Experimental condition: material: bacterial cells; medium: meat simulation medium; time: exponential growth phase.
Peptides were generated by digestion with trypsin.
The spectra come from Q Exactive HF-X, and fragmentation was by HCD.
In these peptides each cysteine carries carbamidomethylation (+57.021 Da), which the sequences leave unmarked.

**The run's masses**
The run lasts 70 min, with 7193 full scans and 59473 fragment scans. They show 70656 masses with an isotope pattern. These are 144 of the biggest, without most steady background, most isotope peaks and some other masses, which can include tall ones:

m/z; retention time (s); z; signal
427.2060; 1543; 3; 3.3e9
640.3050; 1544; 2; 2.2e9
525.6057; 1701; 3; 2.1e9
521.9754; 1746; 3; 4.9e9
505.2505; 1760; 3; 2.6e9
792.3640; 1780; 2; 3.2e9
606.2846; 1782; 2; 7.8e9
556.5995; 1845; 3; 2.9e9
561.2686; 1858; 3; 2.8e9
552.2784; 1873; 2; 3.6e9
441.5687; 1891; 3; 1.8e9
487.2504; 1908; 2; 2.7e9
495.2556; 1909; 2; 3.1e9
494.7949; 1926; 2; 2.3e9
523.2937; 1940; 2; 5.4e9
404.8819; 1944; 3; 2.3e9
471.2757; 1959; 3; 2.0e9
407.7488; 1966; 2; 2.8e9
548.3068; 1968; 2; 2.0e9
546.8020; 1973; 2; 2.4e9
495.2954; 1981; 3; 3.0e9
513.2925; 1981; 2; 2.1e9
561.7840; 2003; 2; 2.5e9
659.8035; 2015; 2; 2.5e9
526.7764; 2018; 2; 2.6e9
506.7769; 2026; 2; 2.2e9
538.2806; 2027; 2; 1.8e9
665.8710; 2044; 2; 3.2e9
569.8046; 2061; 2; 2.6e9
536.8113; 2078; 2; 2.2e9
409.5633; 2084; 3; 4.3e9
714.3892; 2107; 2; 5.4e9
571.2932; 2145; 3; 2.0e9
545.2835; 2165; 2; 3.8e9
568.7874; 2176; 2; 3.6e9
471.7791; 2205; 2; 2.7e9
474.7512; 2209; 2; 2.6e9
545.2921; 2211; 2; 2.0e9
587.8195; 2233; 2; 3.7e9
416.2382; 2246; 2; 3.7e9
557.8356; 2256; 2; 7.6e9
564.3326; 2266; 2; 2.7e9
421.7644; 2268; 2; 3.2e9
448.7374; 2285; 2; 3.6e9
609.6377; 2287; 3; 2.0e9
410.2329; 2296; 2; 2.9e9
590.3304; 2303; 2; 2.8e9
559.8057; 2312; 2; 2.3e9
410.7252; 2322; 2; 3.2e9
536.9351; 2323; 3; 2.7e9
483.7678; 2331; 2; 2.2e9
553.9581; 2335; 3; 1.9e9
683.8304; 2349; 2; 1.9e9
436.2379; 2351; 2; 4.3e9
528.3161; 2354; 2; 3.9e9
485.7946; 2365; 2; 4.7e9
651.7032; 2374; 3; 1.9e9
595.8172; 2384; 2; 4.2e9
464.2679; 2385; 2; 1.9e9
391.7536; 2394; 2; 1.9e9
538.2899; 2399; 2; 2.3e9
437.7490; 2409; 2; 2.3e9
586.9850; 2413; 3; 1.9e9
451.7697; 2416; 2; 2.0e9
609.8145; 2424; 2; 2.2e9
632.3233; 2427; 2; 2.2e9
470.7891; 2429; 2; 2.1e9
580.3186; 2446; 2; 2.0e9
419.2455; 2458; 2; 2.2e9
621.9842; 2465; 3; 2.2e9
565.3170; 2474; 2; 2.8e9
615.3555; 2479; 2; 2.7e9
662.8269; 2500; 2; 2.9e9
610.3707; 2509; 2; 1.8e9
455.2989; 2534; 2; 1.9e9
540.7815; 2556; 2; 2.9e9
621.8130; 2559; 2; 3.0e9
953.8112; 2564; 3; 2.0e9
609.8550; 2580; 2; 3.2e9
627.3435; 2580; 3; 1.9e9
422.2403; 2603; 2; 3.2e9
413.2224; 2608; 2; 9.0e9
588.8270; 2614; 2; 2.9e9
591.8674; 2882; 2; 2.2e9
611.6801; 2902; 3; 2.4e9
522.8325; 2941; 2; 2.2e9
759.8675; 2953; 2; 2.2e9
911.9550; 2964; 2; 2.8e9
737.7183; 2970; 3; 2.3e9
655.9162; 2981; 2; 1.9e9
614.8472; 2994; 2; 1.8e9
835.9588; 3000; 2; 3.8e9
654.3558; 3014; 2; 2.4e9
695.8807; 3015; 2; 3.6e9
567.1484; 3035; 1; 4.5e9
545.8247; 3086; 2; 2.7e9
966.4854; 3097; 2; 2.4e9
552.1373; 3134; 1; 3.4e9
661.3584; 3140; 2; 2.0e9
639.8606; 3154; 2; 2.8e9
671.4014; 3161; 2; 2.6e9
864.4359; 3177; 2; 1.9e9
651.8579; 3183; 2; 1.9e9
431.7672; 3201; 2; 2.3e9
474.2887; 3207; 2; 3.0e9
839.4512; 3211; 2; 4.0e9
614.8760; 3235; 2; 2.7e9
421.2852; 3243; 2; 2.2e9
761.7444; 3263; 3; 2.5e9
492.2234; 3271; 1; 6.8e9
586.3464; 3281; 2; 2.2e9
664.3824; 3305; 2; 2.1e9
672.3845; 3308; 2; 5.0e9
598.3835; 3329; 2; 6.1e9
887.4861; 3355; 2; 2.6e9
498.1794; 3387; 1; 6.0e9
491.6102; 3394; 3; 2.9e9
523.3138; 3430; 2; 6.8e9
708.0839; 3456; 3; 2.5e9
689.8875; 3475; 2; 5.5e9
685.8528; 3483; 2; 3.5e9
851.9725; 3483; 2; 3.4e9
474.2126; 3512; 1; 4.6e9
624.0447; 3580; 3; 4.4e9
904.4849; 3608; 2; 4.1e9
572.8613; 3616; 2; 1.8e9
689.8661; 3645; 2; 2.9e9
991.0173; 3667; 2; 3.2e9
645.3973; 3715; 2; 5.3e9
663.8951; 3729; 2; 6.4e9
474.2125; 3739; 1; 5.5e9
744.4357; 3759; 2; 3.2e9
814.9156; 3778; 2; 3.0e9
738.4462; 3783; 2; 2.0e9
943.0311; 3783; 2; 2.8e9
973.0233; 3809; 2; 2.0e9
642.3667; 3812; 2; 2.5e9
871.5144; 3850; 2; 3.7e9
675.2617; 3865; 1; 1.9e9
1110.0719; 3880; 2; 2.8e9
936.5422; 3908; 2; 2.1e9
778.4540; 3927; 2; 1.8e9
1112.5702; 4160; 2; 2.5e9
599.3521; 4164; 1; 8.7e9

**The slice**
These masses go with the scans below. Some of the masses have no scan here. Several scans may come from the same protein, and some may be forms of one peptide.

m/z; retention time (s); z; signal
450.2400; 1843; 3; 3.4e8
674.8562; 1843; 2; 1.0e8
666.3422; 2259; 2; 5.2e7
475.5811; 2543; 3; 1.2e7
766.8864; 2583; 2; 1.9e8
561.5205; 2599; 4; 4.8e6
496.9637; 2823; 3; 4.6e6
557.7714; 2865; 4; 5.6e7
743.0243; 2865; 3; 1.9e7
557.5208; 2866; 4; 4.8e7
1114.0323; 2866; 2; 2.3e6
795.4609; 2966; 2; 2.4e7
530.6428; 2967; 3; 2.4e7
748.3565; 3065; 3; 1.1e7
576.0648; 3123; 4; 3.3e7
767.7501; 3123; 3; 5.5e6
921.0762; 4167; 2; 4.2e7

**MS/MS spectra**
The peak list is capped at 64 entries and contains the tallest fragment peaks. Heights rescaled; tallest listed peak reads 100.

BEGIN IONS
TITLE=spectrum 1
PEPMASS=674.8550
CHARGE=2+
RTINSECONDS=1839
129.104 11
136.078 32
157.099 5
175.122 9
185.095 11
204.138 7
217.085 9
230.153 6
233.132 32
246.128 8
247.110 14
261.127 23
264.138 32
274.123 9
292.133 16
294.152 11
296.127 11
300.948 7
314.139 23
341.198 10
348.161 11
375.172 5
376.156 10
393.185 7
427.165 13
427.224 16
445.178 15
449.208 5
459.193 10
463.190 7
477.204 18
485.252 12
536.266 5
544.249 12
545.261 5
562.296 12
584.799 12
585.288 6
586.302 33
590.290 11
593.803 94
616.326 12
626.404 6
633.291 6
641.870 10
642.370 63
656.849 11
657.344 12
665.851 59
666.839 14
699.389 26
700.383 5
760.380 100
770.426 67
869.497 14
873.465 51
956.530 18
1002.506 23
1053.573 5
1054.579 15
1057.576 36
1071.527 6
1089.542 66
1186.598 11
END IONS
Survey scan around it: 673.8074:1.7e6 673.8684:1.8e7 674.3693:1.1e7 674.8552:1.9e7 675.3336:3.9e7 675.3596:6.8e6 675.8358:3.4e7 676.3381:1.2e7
Annotation: 204.138 y2 +GK, 341.198 y3 +H, 485.252 y5 +GS, 586.302 y6 +T, 699.389 y7 +I, 770.426 y8 +A, 869.497 y9 +V, 956.530 y10 +S, 1057.576 y11 +T, 292.133 b2 +QY, 393.185 b3 +T, 129.104 y1-H2O, 274.123 b2-H2O, 375.172 b3-H2O, 376.156 b3-NH3, 463.190 b4-NH3, 633.291 b6-NH3, 264.138 a2, 665.851 precursor-H2O^2, 136.078 imm(Y)
Best candidate: QYTSVAITGSHGK 99%

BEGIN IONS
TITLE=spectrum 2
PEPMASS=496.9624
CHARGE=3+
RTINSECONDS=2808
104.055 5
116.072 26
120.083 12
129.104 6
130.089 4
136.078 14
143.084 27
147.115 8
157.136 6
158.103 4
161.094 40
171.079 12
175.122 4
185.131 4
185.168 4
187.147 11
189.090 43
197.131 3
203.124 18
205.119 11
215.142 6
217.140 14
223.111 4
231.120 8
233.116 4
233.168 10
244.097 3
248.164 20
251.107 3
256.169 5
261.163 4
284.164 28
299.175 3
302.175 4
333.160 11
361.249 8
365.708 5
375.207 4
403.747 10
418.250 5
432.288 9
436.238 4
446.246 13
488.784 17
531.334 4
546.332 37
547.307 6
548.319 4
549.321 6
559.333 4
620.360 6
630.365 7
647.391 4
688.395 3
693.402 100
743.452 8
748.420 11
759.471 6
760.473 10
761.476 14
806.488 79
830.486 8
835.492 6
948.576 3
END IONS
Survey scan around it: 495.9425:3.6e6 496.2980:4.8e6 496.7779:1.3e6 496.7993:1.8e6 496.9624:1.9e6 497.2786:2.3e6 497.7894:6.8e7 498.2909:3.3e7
Annotation: 175.122 y1 +R, 835.492 y7, 418.250 y7^2, 948.576 y8 +L, 531.334 y9^2 +L, 688.395 y12^2 +AEN, 185.131 b2 +IA, 157.136 a2, 120.083 imm(F)
Best candidate: IAENLLTFQGVKR 90%
Likely interfering peptide: STLFNAITK (2+, m/z 497.79): 147.115 y1, 189.090 b2, 248.164 y2, 302.175 b3, 361.249 y3, 432.288 y4, 546.332 y5, 693.402 y6, 806.488 y7

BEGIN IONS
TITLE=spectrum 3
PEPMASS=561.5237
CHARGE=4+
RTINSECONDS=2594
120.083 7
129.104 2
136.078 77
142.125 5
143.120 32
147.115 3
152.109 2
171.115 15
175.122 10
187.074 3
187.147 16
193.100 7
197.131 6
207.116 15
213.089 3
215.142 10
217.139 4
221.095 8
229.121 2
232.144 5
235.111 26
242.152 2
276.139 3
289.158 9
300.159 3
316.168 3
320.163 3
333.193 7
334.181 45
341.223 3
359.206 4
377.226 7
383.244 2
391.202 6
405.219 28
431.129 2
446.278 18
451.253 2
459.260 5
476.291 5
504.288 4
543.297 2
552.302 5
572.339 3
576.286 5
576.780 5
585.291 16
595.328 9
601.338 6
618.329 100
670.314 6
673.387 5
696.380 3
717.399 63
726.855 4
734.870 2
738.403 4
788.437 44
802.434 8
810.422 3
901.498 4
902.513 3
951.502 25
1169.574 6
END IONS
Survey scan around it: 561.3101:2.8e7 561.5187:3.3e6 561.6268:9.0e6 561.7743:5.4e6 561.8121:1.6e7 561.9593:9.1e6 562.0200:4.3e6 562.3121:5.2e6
Annotation: 175.122 y1 +R, 504.288 y4 +SEI, 601.338 y5 +P, 738.403 y6 +H, 316.168 y8^3 +AH, 670.314 y11^2 +DDY, 726.855 y12^2 +I, 431.129 b4-NH3, 136.078 imm(Y)
Best candidate: QM(+15.99)GDMVIIDDYAHHPSEIR 75%; alternatively QMGDM(+15.99)VIIDDYAHHPSEIR 15%
Likely interfering peptide: GIYAVGDITGR (2+, m/z 561.31): 171.115 b2, 232.144 y2, 333.193 y3, 334.181 b3, 405.219 b4, 446.278 y4, 618.329 y6, 717.399 y7, 788.437 y8, 951.502 y9

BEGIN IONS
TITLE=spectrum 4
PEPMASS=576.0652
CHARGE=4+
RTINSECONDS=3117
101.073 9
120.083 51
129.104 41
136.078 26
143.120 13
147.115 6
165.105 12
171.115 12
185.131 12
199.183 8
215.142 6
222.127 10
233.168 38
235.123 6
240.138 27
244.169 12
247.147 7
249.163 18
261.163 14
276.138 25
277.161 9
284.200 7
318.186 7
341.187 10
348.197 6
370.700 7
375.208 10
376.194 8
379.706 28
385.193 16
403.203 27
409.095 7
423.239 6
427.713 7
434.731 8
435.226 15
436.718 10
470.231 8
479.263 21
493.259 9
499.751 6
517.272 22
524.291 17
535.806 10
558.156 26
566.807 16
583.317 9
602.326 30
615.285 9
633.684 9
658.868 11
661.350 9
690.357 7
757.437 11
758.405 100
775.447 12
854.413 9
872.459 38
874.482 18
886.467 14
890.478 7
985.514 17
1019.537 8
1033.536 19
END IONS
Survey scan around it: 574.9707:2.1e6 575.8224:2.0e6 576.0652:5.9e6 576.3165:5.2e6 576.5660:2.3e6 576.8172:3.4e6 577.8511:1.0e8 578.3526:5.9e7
Annotation: 423.239 y3 +FTR, 524.291 y4 +T, 661.350 y5 +H, 758.405 y6 +P, 379.706 y6^2, 886.467 y7 +Q, 1033.536 y8 +F, 517.272 y8^2, 566.807 y9^2 +V, 602.326 y10^2 +A, 658.868 y11^2 +I, 633.684 y16^3, 240.138 b2 +(-17.03)-QK, 403.203 b3 +Y, 615.285 b5 +PD, 436.718 b7^2 +KE, 985.514 b8 +I, 493.259 b8^2, 370.700 y6-H2O^2, 434.731 y7-H2O^2, 435.226 y7-NH3^2, 222.127 b2-H2O, 385.193 b3-H2O, 854.413 b7-H2O, 427.713 b7-H2O^2, 375.208 a3, 143.120 internal-AV-CO, 171.115 internal-AV, 185.131 internal-IA, 235.123 internal-PH, 247.147 internal-VF, 276.138 internal-FQ, 284.200 internal-IAV, 318.186 internal-AVF, 341.187 internal-PDK, 470.231 internal-PDKE, 583.317 internal-PDKEI, 101.073 imm(Q), 120.083 imm(F), 136.078 imm(Y)
Best candidate: (-17.03)-QKYPDKEIIAVFQPHTFTR 98%

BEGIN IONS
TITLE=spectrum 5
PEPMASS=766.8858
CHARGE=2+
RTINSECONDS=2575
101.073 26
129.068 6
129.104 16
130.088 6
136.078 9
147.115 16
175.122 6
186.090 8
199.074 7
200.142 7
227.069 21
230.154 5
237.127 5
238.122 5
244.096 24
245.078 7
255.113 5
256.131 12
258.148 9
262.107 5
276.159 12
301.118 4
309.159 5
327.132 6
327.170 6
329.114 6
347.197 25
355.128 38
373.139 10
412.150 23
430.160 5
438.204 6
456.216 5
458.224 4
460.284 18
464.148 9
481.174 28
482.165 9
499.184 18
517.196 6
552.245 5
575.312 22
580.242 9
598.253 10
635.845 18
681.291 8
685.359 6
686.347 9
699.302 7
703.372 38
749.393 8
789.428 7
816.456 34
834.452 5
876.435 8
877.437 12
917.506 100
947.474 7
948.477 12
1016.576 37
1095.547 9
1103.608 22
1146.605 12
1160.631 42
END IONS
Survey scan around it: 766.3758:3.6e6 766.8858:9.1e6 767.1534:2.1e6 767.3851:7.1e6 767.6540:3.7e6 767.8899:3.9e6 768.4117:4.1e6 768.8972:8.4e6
Annotation: 147.115 y1 +K, 276.159 y2 +E, 347.197 y3 +A, 460.284 y4 +L, 575.312 y5 +D, 703.372 y6 +Q, 816.456 y7 +I, 917.506 y8 +T, 1016.576 y9 +V, 1103.608 y10 +S, 1160.631 y11 +G, 245.078 b2 +ED, 373.139 b3 +Q, 430.160 b4 +G, 517.196 b5 +S, 129.104 y1-H2O, 130.088 y1-NH3, 258.148 y2-H2O, 685.359 y6-H2O, 686.347 y6-NH3, 635.845 y12-H2O^2, 227.069 b2-H2O, 355.128 b3-H2O, 412.150 b4-H2O, 499.184 b5-H2O, 598.253 b6-H2O, 699.302 b7-H2O, 186.090 internal-QG, 244.096 internal-DQ, 301.118 internal-DQG, 101.073 imm(Q)
Best candidate: EDQGSVTIQDLAEK 99%

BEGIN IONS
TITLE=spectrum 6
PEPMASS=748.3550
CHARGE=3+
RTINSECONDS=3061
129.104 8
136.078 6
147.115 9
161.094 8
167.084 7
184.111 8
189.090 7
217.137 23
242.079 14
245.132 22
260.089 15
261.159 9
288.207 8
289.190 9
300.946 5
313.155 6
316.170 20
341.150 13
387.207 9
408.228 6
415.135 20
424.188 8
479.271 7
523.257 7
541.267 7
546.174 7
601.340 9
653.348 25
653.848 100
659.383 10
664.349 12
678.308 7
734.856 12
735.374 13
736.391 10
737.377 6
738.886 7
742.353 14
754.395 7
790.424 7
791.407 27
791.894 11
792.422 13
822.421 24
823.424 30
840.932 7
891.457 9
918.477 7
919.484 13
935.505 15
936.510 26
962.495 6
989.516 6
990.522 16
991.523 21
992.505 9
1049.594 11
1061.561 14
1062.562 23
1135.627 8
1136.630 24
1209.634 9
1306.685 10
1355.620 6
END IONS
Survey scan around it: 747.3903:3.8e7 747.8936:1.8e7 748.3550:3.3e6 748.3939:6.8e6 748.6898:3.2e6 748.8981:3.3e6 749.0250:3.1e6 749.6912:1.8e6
Annotation: 288.207 y2 +IR, 601.340 y5 +PSE, 754.395 y6 +H(+15.99), 891.457 y7 +H, 962.495 y8 +A, 1355.620 y11 +DDY, 678.308 y11^2, 734.856 y12^2 +I, 791.407 y13^2 +I, 840.932 y14^2 +V, 736.391 y6-H2O, 737.377 y6-NH3, 415.135 b4-NH3, 546.174 b5-NH3, 742.353 precursor-H2O^3, 136.078 imm(Y)
Best candidate: QMGDMVIIDDYAHH(+15.99)PSEIR 40%

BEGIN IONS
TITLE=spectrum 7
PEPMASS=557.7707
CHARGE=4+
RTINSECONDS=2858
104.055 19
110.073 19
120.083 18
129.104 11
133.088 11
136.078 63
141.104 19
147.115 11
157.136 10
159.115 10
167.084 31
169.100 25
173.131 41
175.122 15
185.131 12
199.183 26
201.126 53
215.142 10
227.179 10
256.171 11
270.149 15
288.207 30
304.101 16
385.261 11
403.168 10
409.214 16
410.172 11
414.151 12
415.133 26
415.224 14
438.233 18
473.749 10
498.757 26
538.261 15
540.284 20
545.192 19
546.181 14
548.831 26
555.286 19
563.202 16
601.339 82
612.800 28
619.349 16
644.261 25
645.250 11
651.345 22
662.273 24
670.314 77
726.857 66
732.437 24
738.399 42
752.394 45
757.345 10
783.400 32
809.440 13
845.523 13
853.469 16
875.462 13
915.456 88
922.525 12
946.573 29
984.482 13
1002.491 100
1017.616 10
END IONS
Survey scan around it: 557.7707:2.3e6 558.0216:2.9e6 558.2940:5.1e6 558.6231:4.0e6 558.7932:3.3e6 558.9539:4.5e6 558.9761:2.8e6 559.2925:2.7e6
Annotation: 175.122 y1 +R, 288.207 y2 +I, 601.339 y5 +PSE, 738.399 y6 +H, 875.462 y7 +H, 438.233 y7^2, 473.749 y8^2 +A, 555.286 y9^2 +Y, 612.800 y10^2 +D, 670.314 y11^2 +D, 726.857 y12^2 +I, 783.400 y13^2 +I, 984.482 y17^2, 563.202 b5, 662.273 b6 +V, 414.151 b4-H2O, 415.133 b4-NH3, 545.192 b5-H2O, 546.181 b5-NH3, 644.261 b6-H2O, 645.250 b6-NH3, 757.345 b7-H2O, 199.183 internal-II-CO, 227.179 internal-II, 304.101 internal-MGD, 403.168 internal-GDMV, 104.055 imm(M), 110.073 imm(H), 136.078 imm(Y)
Best candidate: QMGDMVIIDDYAHHPSEIR via the M+1 peak 99%

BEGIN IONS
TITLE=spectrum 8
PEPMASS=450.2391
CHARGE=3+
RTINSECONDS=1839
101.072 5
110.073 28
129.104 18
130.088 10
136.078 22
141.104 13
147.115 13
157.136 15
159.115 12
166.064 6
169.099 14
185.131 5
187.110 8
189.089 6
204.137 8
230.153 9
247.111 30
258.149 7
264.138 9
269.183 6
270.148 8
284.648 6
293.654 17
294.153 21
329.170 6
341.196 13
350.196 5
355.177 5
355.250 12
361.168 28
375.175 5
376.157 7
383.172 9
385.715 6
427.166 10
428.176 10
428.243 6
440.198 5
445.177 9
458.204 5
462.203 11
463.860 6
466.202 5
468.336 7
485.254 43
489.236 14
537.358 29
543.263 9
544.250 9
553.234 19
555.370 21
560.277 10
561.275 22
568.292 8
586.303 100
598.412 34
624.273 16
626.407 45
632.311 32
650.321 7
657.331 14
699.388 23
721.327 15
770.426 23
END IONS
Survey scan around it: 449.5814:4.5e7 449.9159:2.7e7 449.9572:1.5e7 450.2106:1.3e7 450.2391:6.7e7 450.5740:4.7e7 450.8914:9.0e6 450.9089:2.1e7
Same neutral mass as scan 1, in a different charge state and at about the same time. Shared peaks include that scan's y2, y3, y5, y6, y7 and y8.
Annotation: 147.115 y1 +K, 204.137 y2 +G, 341.196 y3 +H, 485.254 y5 +GS, 586.303 y6 +T, 293.654 y6^2, 699.388 y7 +I, 350.196 y7^2, 770.426 y8 +A, 385.715 y8^2, 650.321 b6, 129.104 y1-H2O, 130.088 y1-NH3, 187.110 y2-NH3, 568.292 y6-H2O, 284.648 y6-H2O^2, 375.175 b3-H2O, 376.157 b3-NH3, 462.203 b4-H2O, 561.275 b5-H2O, 632.311 b6-H2O, 101.072 a1, 264.138 a2, 157.136 internal-AI-CO, 185.131 internal-AI, 189.089 internal-TS, 258.149 internal-SVA, 383.172 internal-TGSH, 110.073 imm(H), 136.078 imm(Y)
Best candidate: QYTSVAITGSHGK 99%
Likely interfering peptide: RVVISAPASGDM(+15.99)K (3+, m/z 449.58): 294.153 y2, 355.250 b3, 466.202 y4, 468.336 b4, 553.234 y5, 555.370 b5, 624.273 y6, 626.407 b6, 721.327 y7

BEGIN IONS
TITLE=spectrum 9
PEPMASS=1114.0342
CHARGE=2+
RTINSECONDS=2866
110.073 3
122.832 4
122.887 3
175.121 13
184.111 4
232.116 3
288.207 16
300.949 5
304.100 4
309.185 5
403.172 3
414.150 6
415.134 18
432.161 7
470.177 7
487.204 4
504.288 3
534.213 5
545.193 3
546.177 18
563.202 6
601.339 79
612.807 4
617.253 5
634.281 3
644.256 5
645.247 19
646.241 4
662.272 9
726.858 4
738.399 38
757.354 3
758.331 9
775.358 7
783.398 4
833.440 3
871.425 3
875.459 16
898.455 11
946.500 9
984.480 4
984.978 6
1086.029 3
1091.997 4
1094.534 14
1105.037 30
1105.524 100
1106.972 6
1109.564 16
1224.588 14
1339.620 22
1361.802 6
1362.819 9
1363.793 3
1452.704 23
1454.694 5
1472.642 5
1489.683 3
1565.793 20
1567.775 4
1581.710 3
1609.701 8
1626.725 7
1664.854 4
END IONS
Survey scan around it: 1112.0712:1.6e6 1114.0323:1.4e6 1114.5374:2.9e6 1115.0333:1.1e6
Annotation: 175.121 y1 +R, 288.207 y2 +I, 504.288 y4 +SE, 601.339 y5 +P, 738.399 y6 +H, 875.459 y7 +H, 946.500 y8 +A, 1109.564 y9 +Y, 1224.588 y10 +D, 1339.620 y11 +D, 1452.704 y12 +I, 726.858 y12^2, 1565.793 y13 +I, 783.398 y13^2, 1664.854 y14 +V, 898.455 y15^2 +M, 984.480 y17^2 +GD, 432.161 b4, 563.202 b5 +M, 662.272 b6 +V, 775.358 b7 +I, 1626.725 b14, 414.150 b4-H2O, 415.134 b4-NH3, 545.193 b5-H2O, 546.177 b5-NH3, 644.256 b6-H2O, 645.247 b6-NH3, 757.354 b7-H2O, 758.331 b7-NH3, 1472.642 b13-NH3, 1609.701 b14-NH3, 232.116 a2, 634.281 a6, 1105.524 precursor-NH3^2, 304.100 internal-MGD, 403.172 internal-GDMV, 487.204 internal-DYAH, 110.073 imm(H), 984.978 y17^2 M+1
Best candidate: QMGDMVIIDDYAHHPSEIR 99%

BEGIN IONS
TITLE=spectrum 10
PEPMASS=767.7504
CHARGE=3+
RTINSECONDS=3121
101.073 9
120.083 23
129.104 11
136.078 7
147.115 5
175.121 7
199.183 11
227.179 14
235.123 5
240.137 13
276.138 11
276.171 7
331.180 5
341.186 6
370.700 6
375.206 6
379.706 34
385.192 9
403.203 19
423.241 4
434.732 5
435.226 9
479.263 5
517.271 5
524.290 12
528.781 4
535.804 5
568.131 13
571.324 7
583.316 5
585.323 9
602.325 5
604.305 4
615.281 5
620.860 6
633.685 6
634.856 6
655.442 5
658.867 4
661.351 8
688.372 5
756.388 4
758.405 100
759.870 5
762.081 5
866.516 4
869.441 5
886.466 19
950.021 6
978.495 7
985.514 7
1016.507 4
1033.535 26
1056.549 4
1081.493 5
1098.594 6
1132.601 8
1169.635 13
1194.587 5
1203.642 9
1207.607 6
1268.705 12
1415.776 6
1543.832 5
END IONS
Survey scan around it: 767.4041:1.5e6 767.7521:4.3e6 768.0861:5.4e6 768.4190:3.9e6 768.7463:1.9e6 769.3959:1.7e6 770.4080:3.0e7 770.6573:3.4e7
Same neutral mass as scan 4, at another charge and at about the same time. The peaks in common include that scan's y6, y6^2, y7, y8, y8^2, y10^2, y11^2 and y16^3.
Annotation: 175.121 y1 +R, 276.171 y2 +T, 423.241 y3 +F, 524.290 y4 +T, 661.351 y5 +H, 331.180 y5^2, 758.405 y6 +P, 379.706 y6^2, 886.466 y7 +Q, 1033.535 y8 +F, 517.271 y8^2, 1132.601 y9 +V, 1203.642 y10 +A, 602.325 y10^2, 658.867 y11^2 +I, 950.021 y16^2, 633.685 y16^3, 240.137 b2 +(-17.03)-QK, 403.203 b3 +Y, 615.281 b5 +PD, 985.514 b8 +KEI, 1098.594 b9 +I, 1169.635 b10 +A, 585.323 b10^2, 1268.705 b11 +V, 634.856 b11^2, 1415.776 b12 +F, 1543.832 b13 +Q, 370.700 y6-H2O^2, 869.441 y7-NH3, 434.732 y7-H2O^2, 435.226 y7-NH3^2, 1016.507 y8-NH3, 385.192 b3-H2O, 375.206 a3, 199.183 internal-II-CO, 227.179 internal-II, 235.123 internal-PH, 276.138 internal-FQ, 341.186 internal-PDK, 583.316 internal-PDKEI, 101.073 imm(Q), 120.083 imm(F), 136.078 imm(Y)
Best candidate: (-17.03)-QKYPDKEIIAVFQPHTFTR 98%

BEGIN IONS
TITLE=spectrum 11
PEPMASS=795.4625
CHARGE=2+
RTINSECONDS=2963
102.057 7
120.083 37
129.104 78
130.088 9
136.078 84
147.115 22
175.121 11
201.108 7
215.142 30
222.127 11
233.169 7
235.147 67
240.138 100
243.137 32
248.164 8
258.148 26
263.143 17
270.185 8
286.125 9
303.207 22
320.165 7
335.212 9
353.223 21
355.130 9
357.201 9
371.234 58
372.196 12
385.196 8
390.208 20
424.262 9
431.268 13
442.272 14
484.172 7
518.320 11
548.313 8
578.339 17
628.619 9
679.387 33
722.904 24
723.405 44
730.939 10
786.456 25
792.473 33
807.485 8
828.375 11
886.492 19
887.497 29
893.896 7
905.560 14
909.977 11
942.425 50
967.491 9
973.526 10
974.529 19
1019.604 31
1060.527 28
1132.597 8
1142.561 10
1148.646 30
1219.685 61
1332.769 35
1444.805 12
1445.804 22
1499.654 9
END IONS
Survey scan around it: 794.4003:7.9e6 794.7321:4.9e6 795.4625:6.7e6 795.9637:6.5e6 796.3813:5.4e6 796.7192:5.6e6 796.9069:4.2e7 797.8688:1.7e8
Annotation: 147.115 y1 +K, 303.207 y3 +GV, 431.268 y4 +Q, 578.339 y5 +F, 679.387 y6 +T, 792.473 y7 +L, 905.560 y8 +L, 1019.604 y9 +N, 1148.646 y10 +E, 1219.685 y11 +A, 1332.769 y12 +I, 730.939 y13^2 +K, 258.148 b2 +EK, 371.234 b3 +I, 442.272 b4 +A, 129.104 y1-H2O, 130.088 y1-NH3, 240.138 b2-H2O, 353.223 b3-H2O, 424.262 b4-H2O, 102.057 a1, 786.456 precursor-H2O^2, 215.142 internal-LT, 120.083 imm(F)
Best candidate: EKIAENLLTFQGVK 99%

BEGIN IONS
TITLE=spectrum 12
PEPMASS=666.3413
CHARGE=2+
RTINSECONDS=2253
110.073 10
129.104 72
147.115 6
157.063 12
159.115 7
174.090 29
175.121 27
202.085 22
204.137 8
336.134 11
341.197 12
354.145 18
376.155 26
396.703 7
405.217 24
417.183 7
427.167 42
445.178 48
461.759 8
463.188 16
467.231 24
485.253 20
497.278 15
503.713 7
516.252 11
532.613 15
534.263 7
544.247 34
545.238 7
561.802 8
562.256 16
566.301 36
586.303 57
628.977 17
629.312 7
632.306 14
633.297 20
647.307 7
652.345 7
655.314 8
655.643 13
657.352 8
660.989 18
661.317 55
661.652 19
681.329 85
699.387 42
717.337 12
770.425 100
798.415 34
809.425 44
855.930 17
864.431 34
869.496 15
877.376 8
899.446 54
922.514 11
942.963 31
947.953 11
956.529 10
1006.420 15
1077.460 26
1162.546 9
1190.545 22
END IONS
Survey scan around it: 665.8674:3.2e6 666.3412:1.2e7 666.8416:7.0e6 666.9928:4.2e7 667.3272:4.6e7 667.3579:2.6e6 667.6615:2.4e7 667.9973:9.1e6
Against scan 1, the neutral mass is about 17.03 Da lighter. The peaks in common include scan 1's y2, y3, y5, y6, y7, y8, y9 and y10. Shifted by that mass: scan 1's b3 to 376.155.
Annotation: 147.115 y1 +K, 204.137 y2 +G, 341.197 y3 +H, 485.253 y5 +GS, 586.303 y6 +T, 699.387 y7 +I, 770.425 y8 +A, 869.496 y9 +V, 956.529 y10 +S, 376.155 b3 +(-17.03)-QYT, 463.188 b4 +S, 562.256 b5 +V, 633.297 b6 +A, 129.104 y1-H2O, 445.178 b4-H2O, 544.247 b5-H2O, 534.263 a5, 110.073 imm(H)
Best candidate: (-17.03)-QYTSVAITGSHGK 99%

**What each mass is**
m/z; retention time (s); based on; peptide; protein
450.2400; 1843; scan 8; QYTSVAITGSHGK; murC
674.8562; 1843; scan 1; QYTSVAITGSHGK; murC
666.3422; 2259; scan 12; (-17.03)-QYTSVAITGSHGK; murC
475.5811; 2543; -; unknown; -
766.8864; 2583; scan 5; EDQGSVTIQDLAEK; murC
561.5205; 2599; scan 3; QM(+15.99)GDMVIIDDYAHHPSEIR (site uncertain); murC
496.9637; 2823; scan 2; IAENLLTFQGVKR; murC
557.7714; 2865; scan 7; QMGDMVIIDDYAHHPSEIR via the M+1 peak; murC
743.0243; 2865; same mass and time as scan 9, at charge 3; QMGDMVIIDDYAHHPSEIR; murC
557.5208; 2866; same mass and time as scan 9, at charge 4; QMGDMVIIDDYAHHPSEIR; murC
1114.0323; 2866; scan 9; QMGDMVIIDDYAHHPSEIR; murC
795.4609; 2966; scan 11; EKIAENLLTFQGVK; murC
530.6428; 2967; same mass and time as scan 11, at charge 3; EKIAENLLTFQGVK; murC
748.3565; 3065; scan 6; QMGDMVIIDDYAHH(+15.99)PSEIR (only a guess); murC, if the peptide is right
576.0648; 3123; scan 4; (-17.03)-QKYPDKEIIAVFQPHTFTR; murC
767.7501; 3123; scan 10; (-17.03)-QKYPDKEIIAVFQPHTFTR; murC
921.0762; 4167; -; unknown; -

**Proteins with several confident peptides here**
- Scans 1, 2, 3, 4, 5, 7, 8, 9, 10, 11 and 12: 6 peptides of UDP-N-acetylmuramate--L-alanine ligase (murC, A0AAW8RB66). These scans cover residues 103-115, 286-300, 306-324, 332-350 and 379-392 of its 443 residues. Scan 6 may belong here too.